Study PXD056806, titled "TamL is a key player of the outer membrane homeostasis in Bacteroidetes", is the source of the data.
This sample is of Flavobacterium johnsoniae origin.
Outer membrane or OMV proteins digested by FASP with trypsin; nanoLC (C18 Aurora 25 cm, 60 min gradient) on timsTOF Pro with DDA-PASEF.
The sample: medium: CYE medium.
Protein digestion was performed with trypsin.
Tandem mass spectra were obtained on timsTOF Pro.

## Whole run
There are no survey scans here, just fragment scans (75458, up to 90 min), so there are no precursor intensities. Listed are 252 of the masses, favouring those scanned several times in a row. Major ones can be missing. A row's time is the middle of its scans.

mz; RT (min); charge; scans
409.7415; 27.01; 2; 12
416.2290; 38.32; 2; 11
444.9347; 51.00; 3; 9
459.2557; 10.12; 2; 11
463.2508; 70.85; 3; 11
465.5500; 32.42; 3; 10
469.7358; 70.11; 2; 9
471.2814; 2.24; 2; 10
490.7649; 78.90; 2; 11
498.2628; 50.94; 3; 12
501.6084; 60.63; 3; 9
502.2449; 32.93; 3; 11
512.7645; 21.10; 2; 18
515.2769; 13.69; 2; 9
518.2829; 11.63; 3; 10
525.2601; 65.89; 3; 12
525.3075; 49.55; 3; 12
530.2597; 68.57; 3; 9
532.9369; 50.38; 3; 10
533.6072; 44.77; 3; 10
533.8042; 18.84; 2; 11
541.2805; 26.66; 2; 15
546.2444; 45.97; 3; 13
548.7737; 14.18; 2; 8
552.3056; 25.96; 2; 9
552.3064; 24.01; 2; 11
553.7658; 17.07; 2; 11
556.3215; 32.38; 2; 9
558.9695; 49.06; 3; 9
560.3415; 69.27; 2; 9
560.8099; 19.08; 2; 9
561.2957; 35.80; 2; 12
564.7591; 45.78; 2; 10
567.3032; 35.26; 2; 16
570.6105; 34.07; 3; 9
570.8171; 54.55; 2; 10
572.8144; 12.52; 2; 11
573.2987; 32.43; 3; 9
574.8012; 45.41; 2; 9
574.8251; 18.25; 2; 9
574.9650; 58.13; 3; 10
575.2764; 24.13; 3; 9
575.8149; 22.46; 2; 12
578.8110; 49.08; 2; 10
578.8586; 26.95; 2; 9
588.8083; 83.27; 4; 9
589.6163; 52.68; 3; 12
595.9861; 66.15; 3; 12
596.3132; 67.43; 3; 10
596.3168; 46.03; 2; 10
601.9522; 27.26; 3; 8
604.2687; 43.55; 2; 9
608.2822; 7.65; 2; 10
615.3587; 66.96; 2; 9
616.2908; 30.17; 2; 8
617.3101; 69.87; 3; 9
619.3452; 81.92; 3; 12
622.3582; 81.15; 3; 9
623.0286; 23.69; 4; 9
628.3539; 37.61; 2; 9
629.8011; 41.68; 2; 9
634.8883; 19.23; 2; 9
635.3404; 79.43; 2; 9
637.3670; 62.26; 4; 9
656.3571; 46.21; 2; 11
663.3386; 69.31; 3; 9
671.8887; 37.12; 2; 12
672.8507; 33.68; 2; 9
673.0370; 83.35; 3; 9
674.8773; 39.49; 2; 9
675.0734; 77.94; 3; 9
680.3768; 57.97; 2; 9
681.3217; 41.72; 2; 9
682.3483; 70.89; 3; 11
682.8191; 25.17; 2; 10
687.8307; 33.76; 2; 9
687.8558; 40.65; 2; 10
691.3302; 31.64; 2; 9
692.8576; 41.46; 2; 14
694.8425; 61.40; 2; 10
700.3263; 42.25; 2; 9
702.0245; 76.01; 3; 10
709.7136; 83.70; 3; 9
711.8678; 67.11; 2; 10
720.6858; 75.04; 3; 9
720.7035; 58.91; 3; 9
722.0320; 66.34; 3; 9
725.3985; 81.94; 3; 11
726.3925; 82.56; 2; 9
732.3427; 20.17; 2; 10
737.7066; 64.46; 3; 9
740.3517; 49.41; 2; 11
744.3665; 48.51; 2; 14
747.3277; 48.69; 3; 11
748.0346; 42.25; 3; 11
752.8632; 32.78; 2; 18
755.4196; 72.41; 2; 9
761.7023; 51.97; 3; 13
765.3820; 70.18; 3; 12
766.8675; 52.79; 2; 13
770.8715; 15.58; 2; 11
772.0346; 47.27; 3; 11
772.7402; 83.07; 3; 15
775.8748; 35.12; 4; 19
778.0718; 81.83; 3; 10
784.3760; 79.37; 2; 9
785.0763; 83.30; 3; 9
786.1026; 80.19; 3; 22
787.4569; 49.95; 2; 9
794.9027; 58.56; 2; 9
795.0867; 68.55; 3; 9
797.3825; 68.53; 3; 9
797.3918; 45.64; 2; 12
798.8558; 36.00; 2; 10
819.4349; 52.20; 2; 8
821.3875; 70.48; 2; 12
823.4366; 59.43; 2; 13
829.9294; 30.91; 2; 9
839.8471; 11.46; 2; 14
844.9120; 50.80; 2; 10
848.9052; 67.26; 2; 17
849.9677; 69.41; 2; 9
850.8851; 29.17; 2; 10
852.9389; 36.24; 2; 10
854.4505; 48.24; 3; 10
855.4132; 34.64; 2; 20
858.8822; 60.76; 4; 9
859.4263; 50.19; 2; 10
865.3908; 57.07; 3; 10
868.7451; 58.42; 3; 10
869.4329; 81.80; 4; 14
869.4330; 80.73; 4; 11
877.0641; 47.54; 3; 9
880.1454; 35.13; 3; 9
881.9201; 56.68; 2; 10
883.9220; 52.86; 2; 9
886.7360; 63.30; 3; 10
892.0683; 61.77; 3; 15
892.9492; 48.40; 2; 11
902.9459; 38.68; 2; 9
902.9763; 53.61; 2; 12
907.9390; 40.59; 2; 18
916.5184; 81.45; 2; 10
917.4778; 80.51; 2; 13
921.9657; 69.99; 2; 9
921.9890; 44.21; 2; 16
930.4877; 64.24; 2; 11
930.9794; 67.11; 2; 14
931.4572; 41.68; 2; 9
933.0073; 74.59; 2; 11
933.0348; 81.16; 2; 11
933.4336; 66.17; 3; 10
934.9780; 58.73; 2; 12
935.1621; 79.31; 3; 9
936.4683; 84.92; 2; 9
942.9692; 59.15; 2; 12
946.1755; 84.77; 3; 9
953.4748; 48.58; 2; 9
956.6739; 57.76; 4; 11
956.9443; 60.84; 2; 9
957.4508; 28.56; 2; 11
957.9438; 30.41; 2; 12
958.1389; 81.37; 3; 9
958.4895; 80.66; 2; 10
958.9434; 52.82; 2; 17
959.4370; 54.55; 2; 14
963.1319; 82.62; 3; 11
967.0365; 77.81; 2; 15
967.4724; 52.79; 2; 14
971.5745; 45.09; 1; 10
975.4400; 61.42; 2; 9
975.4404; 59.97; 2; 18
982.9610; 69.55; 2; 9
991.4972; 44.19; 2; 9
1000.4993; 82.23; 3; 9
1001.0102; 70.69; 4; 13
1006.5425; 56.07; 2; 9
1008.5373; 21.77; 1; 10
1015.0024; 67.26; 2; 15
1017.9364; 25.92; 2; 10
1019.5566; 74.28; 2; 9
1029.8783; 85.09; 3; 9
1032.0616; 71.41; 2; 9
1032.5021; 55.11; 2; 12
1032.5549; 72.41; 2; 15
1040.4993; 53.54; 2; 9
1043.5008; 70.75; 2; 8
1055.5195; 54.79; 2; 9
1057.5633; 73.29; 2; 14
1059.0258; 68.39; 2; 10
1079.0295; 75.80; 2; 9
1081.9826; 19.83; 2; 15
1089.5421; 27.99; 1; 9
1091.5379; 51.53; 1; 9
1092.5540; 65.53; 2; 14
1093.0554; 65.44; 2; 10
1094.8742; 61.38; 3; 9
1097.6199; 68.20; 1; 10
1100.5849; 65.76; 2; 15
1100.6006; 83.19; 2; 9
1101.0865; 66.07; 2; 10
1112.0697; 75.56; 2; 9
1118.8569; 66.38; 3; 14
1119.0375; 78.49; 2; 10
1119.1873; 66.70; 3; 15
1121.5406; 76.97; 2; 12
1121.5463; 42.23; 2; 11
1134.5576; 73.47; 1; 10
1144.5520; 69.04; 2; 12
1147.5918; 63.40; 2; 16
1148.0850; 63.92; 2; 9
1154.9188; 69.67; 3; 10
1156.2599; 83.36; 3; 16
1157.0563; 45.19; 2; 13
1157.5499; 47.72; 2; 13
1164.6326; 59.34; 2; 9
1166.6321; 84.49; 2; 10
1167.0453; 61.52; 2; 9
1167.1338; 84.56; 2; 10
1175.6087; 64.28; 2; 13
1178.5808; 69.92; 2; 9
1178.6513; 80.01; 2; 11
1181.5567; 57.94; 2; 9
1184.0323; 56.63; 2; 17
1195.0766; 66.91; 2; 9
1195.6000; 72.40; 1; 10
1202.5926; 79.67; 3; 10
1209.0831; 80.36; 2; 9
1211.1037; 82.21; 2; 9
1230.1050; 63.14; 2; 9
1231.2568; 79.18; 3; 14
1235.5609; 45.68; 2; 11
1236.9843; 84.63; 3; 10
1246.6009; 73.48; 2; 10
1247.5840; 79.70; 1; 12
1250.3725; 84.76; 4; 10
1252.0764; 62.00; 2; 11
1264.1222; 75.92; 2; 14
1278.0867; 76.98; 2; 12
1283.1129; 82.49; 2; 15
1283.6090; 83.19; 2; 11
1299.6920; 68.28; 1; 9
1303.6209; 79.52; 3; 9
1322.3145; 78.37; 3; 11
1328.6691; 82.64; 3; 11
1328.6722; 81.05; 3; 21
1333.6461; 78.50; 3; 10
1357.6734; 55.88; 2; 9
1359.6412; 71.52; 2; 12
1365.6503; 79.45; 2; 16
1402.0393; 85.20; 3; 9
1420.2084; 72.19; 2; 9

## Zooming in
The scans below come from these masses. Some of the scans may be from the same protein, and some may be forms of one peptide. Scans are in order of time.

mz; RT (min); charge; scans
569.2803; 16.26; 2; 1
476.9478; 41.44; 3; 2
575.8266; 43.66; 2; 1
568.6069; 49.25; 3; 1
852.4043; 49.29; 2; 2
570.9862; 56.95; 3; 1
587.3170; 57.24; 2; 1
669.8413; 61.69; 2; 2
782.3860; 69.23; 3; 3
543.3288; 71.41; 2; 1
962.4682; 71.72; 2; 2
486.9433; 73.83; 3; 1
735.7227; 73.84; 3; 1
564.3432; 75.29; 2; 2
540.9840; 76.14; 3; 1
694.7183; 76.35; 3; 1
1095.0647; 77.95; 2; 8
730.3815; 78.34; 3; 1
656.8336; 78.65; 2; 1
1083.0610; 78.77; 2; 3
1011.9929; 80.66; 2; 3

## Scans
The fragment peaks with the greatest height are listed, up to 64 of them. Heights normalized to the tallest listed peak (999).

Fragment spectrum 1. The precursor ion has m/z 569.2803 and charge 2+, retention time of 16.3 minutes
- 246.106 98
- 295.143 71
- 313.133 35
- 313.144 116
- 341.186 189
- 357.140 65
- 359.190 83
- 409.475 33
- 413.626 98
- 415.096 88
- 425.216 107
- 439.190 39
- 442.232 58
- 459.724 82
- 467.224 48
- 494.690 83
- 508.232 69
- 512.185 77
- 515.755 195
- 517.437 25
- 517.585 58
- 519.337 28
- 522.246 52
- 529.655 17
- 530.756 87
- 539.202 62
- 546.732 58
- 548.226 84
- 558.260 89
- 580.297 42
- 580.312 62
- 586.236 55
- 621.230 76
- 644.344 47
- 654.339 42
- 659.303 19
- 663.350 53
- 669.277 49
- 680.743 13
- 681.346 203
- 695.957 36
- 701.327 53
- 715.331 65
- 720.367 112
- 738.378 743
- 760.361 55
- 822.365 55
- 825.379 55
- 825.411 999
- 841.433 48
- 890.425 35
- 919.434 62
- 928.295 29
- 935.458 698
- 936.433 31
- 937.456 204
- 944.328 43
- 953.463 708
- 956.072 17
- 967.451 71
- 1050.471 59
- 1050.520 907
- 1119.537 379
Shortlist: {"SPQSGTLYER": "high, 99%"}
Peak labels: b3-H2O (295.143) | y5++ (341.186) | internal SGTL (359.190) | b5-H2O (439.190) | y3 (467.224) | b6 (558.260) | y4 (580.312) | y5-H2O (663.350) | y5 (681.346) | y6-H2O (720.367) | y6 (738.378) | y7 (825.411) | y8-H2O (935.458) | y8-NH3 (936.433) | y8 (953.463) | y9 (1050.520)

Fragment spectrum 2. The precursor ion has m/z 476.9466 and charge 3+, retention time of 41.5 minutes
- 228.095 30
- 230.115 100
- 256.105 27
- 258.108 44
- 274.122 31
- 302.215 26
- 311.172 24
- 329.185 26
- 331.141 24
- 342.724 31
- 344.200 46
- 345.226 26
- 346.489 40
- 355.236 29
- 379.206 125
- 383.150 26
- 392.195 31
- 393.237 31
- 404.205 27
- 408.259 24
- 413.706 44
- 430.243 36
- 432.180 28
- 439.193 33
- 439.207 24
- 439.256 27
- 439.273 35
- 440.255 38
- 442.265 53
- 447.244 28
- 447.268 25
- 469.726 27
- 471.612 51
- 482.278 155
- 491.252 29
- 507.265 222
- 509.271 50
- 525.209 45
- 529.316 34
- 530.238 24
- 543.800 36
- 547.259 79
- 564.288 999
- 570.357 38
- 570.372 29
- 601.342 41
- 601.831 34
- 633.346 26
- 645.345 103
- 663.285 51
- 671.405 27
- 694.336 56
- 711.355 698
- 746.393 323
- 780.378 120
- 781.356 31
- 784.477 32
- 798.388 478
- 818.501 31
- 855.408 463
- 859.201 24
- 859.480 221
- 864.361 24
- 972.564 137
Shortlist: {"KVTQIITYHLGR": "high, 98%"}
Peak labels: y3 (345.226) | y7++ (430.243) | b4-H2O (439.273) | b4-NH3 (440.255) | y4 (482.278) | b5 (570.357) | y10++ (601.342) | y5 (645.345) | y6 (746.393) | y7 (859.480) | y8 (972.564)

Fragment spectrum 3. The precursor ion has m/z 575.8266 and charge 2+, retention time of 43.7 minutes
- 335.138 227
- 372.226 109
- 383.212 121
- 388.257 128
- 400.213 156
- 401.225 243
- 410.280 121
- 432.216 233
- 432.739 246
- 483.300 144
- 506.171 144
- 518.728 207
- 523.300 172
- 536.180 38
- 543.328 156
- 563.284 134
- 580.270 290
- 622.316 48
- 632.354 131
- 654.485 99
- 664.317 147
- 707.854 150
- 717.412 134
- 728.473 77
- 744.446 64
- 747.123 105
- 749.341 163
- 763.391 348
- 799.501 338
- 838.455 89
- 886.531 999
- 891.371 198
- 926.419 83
Shortlist: {"TYSAQLVLQK": "high, 99%"}
Peak labels: y3 (388.257) | b6 (664.317) | y6 (728.473) | b7 (763.391) | y7 (799.501) | y8 (886.531)

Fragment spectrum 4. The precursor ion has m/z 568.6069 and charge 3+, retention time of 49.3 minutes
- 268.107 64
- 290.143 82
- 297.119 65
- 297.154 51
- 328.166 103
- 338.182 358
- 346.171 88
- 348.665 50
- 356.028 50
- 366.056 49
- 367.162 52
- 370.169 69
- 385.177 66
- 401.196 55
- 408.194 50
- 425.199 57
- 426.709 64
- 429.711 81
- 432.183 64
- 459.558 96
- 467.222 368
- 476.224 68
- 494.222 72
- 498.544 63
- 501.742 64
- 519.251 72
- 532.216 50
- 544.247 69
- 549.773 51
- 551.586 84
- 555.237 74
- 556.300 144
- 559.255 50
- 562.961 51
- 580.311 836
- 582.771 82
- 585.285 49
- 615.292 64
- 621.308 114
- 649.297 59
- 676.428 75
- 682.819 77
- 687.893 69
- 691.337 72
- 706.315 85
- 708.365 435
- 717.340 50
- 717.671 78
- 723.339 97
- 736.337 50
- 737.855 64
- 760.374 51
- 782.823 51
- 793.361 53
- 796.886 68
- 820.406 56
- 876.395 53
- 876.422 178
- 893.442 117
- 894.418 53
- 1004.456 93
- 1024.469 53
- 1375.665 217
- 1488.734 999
Shortlist: {"EKDFFGSGQQLEYR": "fairly high, 90%"}
Peak labels: y2 (338.182) | y5-NH3++ (346.171) | y3 (467.222) | y9++ (519.251) | y4 (580.311) | b5-H2O (649.297) | y5-NH3 (691.337) | b6-H2O (706.315) | y5 (708.365) | y7-NH3 (876.422) | y7 (893.442)

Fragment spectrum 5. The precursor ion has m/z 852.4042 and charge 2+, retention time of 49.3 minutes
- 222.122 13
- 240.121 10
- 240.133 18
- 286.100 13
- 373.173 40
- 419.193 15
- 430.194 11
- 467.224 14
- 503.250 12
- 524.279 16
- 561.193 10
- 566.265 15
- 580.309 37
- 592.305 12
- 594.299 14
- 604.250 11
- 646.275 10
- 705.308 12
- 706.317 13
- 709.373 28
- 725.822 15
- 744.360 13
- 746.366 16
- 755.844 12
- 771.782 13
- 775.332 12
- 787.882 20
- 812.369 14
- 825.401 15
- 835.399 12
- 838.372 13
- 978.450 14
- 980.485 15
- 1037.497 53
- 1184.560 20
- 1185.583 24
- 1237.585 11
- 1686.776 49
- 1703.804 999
Shortlist: {"EKDFFGSGQQLEYR": "high, 99%"}
Peak labels: b2-H2O (240.133) | b3 (373.173) | y3 (467.224) | y4 (580.309) | b6-H2O (706.317) | y13++ (787.882) | y8 (980.485) | y9 (1037.497) | y10 (1184.560) | b11 (1237.585) | prec (1703.804)

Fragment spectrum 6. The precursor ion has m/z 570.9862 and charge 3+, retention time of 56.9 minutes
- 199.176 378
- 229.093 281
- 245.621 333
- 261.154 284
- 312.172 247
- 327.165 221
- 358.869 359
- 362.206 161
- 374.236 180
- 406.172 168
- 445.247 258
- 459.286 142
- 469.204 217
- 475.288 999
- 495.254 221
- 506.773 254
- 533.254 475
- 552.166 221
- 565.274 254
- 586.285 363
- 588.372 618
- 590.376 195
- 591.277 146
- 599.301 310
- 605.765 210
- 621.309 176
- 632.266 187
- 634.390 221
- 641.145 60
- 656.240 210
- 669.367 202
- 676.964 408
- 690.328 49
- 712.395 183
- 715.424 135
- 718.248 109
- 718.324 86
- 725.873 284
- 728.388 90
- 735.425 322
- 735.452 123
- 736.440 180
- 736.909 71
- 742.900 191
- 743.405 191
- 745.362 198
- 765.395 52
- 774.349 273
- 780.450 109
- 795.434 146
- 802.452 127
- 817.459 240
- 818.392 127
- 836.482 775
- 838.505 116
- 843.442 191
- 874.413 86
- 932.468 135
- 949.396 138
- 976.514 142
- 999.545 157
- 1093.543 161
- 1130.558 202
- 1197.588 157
Shortlist: {"IIKENNYTFITLNK": "high, 99%"}
Peak labels: y2 (261.154) | internal TFI (362.206) | y3 (374.236) | y4 (475.288) | y5 (588.372) | b11++ (669.367) | b6 (712.395) | y6 (735.452) | y12++ (742.900) | y12++ iso1 (743.405) | y7 (836.482) | b8 (976.514) | y8 (999.545)

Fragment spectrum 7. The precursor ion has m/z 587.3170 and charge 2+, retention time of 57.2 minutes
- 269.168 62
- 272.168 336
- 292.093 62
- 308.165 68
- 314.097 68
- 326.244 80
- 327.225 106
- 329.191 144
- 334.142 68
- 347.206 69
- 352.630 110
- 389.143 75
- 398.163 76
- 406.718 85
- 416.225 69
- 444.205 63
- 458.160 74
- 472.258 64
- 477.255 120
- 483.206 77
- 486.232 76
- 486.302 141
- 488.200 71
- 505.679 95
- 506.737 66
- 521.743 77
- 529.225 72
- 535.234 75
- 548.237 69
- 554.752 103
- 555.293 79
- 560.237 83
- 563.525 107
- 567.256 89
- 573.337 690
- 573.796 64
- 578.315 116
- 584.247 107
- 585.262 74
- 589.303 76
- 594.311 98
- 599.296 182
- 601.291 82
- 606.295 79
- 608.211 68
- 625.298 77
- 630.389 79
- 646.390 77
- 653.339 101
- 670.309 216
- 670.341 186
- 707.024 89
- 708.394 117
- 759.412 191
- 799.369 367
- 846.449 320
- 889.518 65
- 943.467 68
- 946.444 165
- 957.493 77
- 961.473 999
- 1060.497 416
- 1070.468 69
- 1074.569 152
Shortlist: {"VLDSWSTIPR": "high, 99%"}
Peak labels: y2 (272.168) | internal DSW (389.143) | y4 (486.302) | y5 (573.337) | prec-H2O++ (578.315) | b5 (601.291) | b6-H2O (670.309) | y6 (759.412) | y7 (846.449) | y8-H2O (943.467) | y8 (961.473) | y9 (1074.569)

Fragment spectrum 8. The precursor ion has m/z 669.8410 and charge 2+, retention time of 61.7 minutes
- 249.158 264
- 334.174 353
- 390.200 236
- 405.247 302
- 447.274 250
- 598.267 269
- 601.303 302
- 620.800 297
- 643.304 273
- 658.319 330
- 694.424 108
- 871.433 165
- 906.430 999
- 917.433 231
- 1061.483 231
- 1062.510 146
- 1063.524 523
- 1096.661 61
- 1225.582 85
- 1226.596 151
Shortlist: {"IYGVTFGYQYK": "high, 99%"}
Peak labels: a2 (249.158) | b3 (334.174) | y4 (601.303) | y5 (658.319) | y7 (906.430) | y9 (1062.510) | y10 (1225.582)

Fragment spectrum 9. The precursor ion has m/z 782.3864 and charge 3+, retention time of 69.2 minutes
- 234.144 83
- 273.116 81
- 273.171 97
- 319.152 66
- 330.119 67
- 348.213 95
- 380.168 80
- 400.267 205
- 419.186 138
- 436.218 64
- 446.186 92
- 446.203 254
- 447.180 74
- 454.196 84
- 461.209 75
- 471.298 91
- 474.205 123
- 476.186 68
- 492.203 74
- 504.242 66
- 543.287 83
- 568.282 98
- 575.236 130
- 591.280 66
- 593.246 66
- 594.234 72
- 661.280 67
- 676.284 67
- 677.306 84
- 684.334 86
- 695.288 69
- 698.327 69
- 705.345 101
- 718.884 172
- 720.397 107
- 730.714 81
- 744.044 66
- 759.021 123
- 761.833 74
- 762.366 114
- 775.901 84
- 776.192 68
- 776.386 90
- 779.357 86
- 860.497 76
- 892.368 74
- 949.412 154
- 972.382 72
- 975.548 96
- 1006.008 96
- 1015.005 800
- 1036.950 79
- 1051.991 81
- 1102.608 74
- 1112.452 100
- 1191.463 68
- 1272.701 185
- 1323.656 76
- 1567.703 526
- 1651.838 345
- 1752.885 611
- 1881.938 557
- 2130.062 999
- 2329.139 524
Shortlist: {"TNTFETTDYGLQNFELAKPR": "high, 99%"}
Peak labels: y6-H2O++ (348.213) | y3 (400.267) | b4-H2O (446.203) | b4-NH3 (447.180) | y4 (471.298) | internal NFEL (504.242) | y9-NH3++ (543.287) | b5-H2O (575.236) | b5 (593.246) | b6-H2O (676.284) | y13++ (775.901) | prec-H2O+++ (776.386) | y7 (860.497) | b8-H2O (892.368) | y17-H2O++ (1006.008) | y17++ (1015.005) | y9 (1102.608) | b10-H2O (1112.452) | y11 (1272.701) | y14 (1651.838) | y15 (1752.885) | y16 (1881.938) | y18 (2130.062)

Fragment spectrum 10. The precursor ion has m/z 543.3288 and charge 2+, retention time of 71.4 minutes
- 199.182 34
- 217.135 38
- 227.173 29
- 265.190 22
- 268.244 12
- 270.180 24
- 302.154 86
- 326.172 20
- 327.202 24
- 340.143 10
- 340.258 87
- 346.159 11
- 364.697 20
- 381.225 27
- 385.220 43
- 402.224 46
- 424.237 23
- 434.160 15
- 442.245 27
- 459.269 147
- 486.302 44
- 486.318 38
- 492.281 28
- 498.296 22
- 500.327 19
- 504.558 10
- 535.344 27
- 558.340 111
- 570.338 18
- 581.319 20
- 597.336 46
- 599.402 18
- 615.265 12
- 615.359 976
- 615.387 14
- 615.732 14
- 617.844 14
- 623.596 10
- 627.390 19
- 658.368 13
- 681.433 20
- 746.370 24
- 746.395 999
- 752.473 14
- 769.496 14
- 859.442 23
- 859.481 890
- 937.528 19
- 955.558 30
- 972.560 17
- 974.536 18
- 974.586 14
Shortlist: {"LLLMGVGLNR": "high, 99%"}
Peak labels: a2 (199.182) | b2 (227.173) | internal VGL (270.180) | internal LMG (302.154) | internal GVGL (327.202) | b3 (340.258) | y3-NH3 (385.220) | y4-NH3 (442.245) | y4 (459.269) | y5 (558.340) | y6 (615.359) | b6 (627.390) | y7 (746.395) | y8 (859.481) | y9-NH3 (955.558) | y9 (972.560)

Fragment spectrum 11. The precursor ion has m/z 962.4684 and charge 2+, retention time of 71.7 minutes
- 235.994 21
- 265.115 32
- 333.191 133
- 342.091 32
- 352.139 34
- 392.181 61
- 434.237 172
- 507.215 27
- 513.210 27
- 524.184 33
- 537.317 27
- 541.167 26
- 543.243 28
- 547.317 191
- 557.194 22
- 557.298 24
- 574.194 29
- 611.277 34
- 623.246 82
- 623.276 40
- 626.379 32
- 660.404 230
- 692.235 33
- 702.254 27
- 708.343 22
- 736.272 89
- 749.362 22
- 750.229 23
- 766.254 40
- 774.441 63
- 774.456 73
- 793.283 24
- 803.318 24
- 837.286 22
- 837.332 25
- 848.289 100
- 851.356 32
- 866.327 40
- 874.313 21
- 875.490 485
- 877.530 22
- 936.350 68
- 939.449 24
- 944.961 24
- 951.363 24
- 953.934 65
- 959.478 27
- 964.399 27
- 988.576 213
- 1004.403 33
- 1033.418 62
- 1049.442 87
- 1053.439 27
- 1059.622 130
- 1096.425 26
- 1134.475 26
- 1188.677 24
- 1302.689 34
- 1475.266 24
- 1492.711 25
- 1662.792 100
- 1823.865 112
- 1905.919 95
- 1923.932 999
Shortlist: {"VYEDDNEAITNLITSAR": "high, 99%"}
Peak labels: y3 (333.191) | b3 (392.181) | y4 (434.237) | b4 (507.215) | y5 (547.317) | y6 (660.404) | b6 (736.272) | y7 (774.441) | b7-NH3 (848.289) | y8 (875.490) | b8 (936.350) | y9 (988.576) | b9 (1049.442) | y10 (1059.622) | y11 (1188.677) | y12 (1302.689) | prec (1923.932)

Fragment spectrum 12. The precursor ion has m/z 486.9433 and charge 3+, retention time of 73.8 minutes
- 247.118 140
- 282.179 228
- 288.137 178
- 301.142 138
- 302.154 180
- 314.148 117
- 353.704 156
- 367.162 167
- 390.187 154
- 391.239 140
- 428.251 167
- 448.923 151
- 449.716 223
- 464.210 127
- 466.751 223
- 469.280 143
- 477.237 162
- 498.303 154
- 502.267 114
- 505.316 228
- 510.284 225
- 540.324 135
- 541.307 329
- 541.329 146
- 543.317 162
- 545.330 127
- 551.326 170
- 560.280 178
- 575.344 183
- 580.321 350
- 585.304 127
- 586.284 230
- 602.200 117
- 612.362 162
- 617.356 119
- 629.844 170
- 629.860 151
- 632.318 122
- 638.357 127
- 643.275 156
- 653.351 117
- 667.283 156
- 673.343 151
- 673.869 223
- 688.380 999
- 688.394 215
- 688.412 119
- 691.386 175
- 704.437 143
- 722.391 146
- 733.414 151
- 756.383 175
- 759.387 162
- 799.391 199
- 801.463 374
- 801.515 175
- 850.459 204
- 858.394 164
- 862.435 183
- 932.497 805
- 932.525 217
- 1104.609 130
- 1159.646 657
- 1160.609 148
Shortlist: {"ISVGGLMLFHGISK": "fairly high, 90%"}
Peak labels: b3-H2O (282.179) | internal GLM (302.154) | y8++ (466.751) | y5 (541.307) | y11++ (580.321) | y12++ (629.860) | y6 (688.380) | y7 (801.463) | y8 (932.497) | y11 (1159.646)

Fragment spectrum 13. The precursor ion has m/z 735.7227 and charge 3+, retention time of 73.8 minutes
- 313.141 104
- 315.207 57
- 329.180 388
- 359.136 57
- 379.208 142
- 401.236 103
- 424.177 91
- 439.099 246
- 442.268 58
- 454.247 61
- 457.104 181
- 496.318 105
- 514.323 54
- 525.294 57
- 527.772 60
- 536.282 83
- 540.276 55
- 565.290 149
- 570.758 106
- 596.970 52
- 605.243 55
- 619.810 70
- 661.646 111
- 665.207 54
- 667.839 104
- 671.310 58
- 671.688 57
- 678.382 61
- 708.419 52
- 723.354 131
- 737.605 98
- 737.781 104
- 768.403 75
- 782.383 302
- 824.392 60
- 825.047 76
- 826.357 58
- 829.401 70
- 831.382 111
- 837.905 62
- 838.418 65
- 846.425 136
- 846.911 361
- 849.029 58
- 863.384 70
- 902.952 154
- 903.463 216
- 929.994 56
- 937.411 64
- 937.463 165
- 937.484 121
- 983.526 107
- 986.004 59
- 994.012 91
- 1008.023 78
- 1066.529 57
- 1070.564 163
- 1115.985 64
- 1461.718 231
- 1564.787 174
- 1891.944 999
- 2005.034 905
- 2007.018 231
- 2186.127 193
Shortlist: {"TVLSLQTQTYSPHALWGFR": "high, 99%"}
Peak labels: internal SLQ (329.180) | y3 (379.208) | b4 (401.236) | internal LSLQ (442.268) | b5-H2O (496.318) | b5 (514.323) | y4 (565.290) | y11++ (667.839) | y5 (678.382) | y12-NH3++ (723.354) | y13++ (782.383) | y14-NH3++ (837.905) | y14++ (846.425) | y15++ (902.952) | y16-H2O++ (937.463) | y8 (983.526) | y17-H2O++ (994.012) | y9 (1070.564) | y16 (1891.944) | y17 (2005.034)

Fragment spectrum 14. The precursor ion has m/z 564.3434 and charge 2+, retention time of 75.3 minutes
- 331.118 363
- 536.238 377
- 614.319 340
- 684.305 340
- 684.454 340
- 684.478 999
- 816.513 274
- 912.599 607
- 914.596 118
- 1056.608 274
Shortlist: {"NTDLGLLLIR": "medium, 70%", "NTDLGLLLLR": "very low, 20%"}
Peak labels under the best match: b6 (614.319) | y6 (684.478) | y8 (912.599)

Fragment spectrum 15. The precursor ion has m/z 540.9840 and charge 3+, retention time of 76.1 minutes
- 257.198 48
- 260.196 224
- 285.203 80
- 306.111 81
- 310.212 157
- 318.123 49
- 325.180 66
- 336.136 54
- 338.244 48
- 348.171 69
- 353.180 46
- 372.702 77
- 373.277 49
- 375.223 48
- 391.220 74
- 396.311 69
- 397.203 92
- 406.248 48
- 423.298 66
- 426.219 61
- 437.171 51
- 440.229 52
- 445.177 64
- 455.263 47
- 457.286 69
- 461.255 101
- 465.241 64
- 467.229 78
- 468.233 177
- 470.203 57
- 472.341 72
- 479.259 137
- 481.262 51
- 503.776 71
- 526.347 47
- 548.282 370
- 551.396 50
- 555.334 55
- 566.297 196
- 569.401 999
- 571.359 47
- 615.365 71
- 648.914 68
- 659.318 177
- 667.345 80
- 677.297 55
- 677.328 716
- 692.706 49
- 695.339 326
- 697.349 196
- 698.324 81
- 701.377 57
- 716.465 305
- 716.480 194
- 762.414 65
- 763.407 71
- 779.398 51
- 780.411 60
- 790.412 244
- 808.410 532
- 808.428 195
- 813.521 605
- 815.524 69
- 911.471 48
Shortlist: {"ELVHSELPFPVLIK": "high, 99%"}
Peak labels: y2 (260.196) | y5++ (285.203) | internal PVL (310.212) | b6++ (348.171) | y3 (373.277) | internal PVLI (423.298) | internal LPFP (455.263) | b4-H2O (461.255) | y4 (472.341) | b4 (479.259) | b5-H2O (548.282) | b5 (566.297) | y5 (569.401) | b6-H2O (677.328) | b6 (695.339) | y6 (716.465) | b7-H2O (790.412) | b7 (808.428) | y7 (813.521)

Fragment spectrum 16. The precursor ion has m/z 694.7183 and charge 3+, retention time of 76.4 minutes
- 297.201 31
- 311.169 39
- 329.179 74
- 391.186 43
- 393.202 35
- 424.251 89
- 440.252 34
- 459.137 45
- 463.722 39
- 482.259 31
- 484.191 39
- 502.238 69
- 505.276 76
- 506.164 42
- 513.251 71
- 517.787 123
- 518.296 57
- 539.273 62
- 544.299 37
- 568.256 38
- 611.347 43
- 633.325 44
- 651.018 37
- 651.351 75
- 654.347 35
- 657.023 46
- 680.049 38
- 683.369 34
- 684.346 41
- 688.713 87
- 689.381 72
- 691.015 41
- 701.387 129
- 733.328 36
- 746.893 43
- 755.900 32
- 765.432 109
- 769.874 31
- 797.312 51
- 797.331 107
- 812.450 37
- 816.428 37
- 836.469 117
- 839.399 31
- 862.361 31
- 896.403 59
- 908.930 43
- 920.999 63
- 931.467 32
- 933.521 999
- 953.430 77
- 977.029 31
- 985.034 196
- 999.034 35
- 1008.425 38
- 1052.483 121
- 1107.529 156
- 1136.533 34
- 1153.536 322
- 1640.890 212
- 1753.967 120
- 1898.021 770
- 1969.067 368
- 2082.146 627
Shortlist: {"IAGSIIEDLINKNPAASLDK": "fairly high, 90%"}
Peak labels: b4-H2O (311.169) | b4 (329.179) | b5-H2O (424.251) | internal PAASL (440.252) | y19+++ (657.023) | y7-H2O (683.369) | y7-NH3 (684.346) | prec-H2O+++ (688.713) | y7 (701.387) | y14-NH3++ (755.900) | y17++ (920.999) | y19++ (985.034) | y15 (1640.890) | y16 (1753.967) | y18 (1898.021) | y19 (1969.067) | prec (2082.146)

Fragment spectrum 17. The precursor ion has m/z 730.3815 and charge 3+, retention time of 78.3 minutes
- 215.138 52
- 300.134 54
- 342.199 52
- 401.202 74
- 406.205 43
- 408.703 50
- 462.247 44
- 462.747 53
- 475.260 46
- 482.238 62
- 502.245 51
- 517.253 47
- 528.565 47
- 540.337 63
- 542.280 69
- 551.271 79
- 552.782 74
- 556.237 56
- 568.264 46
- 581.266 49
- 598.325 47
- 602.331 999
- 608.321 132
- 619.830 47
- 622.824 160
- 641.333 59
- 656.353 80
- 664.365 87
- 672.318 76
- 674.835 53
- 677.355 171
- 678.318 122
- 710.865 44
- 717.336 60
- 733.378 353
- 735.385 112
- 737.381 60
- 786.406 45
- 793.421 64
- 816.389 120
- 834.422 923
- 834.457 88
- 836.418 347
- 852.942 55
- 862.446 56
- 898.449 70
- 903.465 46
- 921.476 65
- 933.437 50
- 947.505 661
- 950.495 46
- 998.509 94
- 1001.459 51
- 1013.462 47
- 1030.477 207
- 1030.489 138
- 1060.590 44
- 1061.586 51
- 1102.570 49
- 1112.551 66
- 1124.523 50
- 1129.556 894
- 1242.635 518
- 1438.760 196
Shortlist: {"IKDGWTDVDVIITMPAVMGK": "fairly high, 90%"}
Peak labels: internal IT (215.138) | b7++ (408.703) | y6 (602.331) | y7 (733.378) | y15-H2O++ (786.406) | b7 (816.389) | y8 (834.422) | y9 (947.505) | b9-NH3 (1013.462) | b9 (1030.489) | y10 (1060.590) | y10 iso1 (1061.586) | b10 (1129.556) | b11 (1242.635) | b13-H2O (1438.760)

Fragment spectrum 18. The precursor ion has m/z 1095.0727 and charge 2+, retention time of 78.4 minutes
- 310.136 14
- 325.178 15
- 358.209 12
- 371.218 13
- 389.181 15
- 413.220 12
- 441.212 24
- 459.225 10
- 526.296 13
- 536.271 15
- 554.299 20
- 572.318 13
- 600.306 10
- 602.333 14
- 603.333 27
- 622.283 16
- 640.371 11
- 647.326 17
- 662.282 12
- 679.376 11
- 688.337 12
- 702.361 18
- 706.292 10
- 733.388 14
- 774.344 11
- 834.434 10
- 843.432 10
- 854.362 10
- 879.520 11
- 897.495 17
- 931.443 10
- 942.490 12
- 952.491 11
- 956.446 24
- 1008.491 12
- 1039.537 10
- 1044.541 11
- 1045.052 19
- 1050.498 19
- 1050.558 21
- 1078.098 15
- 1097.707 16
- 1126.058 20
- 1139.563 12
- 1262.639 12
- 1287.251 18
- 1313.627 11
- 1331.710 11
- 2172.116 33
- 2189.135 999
Same neutral mass as scan 17, at another charge and at about the same time. Shared peaks include scan 17's y6, y7 and y8.
Shortlist: {"IKDGWTDVDVIITMPAVMGK": "low, 60%"}
Peak labels: a5 (572.318) | b5 (600.306) | y6 (602.333) | y7 (733.388) | y8 (834.434) | prec (2189.135)

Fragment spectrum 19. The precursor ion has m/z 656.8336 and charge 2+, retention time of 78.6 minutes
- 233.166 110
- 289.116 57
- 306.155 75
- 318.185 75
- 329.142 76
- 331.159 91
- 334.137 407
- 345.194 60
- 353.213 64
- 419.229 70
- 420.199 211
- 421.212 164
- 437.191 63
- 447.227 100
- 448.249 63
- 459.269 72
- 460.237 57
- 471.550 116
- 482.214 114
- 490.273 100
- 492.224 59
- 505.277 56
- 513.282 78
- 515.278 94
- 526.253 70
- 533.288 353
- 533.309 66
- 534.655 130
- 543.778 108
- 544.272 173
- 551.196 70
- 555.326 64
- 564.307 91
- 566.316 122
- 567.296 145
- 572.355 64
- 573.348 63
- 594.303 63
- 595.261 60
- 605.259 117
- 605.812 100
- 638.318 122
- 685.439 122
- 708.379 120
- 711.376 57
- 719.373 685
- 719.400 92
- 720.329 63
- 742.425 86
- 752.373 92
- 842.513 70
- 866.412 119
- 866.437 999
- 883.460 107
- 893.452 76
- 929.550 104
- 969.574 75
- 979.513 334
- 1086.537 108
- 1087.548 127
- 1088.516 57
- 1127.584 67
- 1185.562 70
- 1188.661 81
Shortlist: {"GEFIFWLADSK": "high, 99%"}
Peak labels: y3-H2O (331.159) | b3 (334.137) | a4 (419.229) | b4 (447.227) | y8++ (490.273) | y5-H2O (515.278) | y5 (533.288) | b5 (594.303) | y6 (719.373) | y7 (866.437) | b7 (893.452) | y8 (979.513)

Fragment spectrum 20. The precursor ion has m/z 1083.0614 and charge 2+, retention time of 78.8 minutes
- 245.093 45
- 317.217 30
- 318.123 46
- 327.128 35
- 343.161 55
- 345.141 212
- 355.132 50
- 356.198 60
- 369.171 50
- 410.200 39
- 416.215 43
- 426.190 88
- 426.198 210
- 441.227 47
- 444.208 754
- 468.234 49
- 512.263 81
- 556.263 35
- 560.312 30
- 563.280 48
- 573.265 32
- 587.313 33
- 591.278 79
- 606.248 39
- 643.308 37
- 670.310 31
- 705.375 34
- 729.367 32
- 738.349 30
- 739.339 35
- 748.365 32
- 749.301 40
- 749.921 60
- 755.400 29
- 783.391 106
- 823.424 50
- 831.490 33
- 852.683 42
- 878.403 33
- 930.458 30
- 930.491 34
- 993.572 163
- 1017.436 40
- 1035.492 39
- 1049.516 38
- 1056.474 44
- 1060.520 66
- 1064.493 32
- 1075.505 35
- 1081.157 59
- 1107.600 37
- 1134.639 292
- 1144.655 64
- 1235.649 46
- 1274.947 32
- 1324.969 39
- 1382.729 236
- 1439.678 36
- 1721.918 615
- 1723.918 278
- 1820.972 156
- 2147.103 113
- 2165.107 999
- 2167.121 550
Shortlist: no confident match

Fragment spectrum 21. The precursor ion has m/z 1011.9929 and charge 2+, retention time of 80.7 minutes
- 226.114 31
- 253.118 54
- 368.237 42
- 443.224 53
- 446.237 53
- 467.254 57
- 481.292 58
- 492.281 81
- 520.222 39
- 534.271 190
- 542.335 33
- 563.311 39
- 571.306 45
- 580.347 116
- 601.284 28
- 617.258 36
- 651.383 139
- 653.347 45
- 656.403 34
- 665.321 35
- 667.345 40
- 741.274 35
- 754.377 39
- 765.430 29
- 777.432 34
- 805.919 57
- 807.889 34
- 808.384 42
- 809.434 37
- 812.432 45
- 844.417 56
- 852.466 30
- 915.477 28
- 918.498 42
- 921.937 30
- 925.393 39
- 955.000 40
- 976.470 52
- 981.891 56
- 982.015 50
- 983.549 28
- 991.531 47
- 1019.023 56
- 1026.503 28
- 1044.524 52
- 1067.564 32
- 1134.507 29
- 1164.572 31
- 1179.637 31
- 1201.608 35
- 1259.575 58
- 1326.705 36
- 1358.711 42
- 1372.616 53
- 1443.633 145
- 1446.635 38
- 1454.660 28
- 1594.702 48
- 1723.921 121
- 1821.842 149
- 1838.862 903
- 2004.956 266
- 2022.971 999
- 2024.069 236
Shortlist: {"ALPQAVANSFVEMMQMQK": "high, 99%"}
Peak labels: y4 (534.271) | b6-NH3 (563.311) | b6 (580.347) | b7 (651.383) | y5 (665.321) | b8 (765.430) | b9 (852.466) | y7 (925.393) | y17++ (976.470) | y11 (1372.616) | y12 (1443.633) | y16-NH3 (1821.842) | y16 (1838.862)

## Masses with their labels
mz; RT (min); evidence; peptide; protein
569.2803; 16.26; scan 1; SPQSGTLYER; Transcriptional regulator, AraC family (A5FFA5)
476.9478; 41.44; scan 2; KVTQIITYHLGR; Urease accessory protein UreH-like transmembrane domain-containing protein (A0A1M5PB55)
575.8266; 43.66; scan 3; TYSAQLVLQK; argF'
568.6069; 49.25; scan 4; EKDFFGSGQQLEYR; Hypothetical lipoprotein (A5FFP7)
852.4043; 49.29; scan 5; EKDFFGSGQQLEYR; Hypothetical lipoprotein (A5FFP7)
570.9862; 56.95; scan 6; IIKENNYTFITLNK; PD-(D/E)XK endonuclease-like domain-containing protein (A5FM38)
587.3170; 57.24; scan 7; VLDSWSTIPR; Hypothetical lipoprotein (A5FFP7)
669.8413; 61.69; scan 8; IYGVTFGYQYK; Hypothetical lipoprotein (A5FFP7)
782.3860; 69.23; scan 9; TNTFETTDYGLQNFELAKPR; Hypothetical lipoprotein (A5FFP7)
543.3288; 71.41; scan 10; LLLMGVGLNR; Hypothetical lipoprotein (A5FFP7)
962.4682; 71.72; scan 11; VYEDDNEAITNLITSAR; Hypothetical lipoprotein (A5FFP7)
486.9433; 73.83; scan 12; ISVGGLMLFHGISK; Putative oxidoreductase (A0A1M5MS81)
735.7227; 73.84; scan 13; TVLSLQTQTYSPHALWGFR; Hypothetical lipoprotein (A5FFP7)
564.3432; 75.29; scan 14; NTDLGLLLIR (I or L uncertain); Putative oxidoreductase (A0A1M5MS81)
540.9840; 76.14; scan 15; ELVHSELPFPVLIK; PD-(D/E)XK endonuclease-like domain-containing protein (A5FM38)
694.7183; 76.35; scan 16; IAGSIIEDLINKNPAASLDK; PD-(D/E)XK endonuclease-like domain-containing protein (A5FM38)
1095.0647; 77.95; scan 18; IKDGWTDVDVIITMPAVMGK (uncertain); rplA, if the peptide is right
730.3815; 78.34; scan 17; IKDGWTDVDVIITMPAVMGK; rplA
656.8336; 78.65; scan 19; GEFIFWLADSK; Transcriptional regulator, AraC family (A5FFA5)
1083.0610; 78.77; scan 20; unknown; -
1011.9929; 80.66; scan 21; ALPQAVANSFVEMMQMQK; argF'

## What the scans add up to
- Scans 1 and 19: 2 peptides of Transcriptional regulator, AraC family (Fjoh_3096, A5FFA5). These scans cover residues 53-63 and 166-175 of its 273 residues.
- Scans 3 and 21: 2 peptides of N-succinylornithine carbamoyltransferase (argF', A0A1M5MEM3). These scans cover residues 187-204 and 310-319 of its 324 residues.
- Scans 4, 5, 7, 8, 9, 10, 11 and 13: 7 peptides of Hypothetical lipoprotein (Fjoh_2958, A5FFP7). These scans cover residues 181-190, 204-217, 316-332, 357-366, 389-399, 503-521 and 585-604 of its 609 residues.
- Scans 6, 15 and 16: 3 peptides of PD-(D/E)XK endonuclease-like domain-containing protein (Fjoh_0696, A5FM38). These scans cover residues 288-307, 394-407 and 783-796 of its 919 residues.
- Scans 12 and 14: 2 peptides of Putative oxidoreductase (SAMN05444388_104277, A0A1M5MS81). These scans cover residues 5-28 of its 128 residues.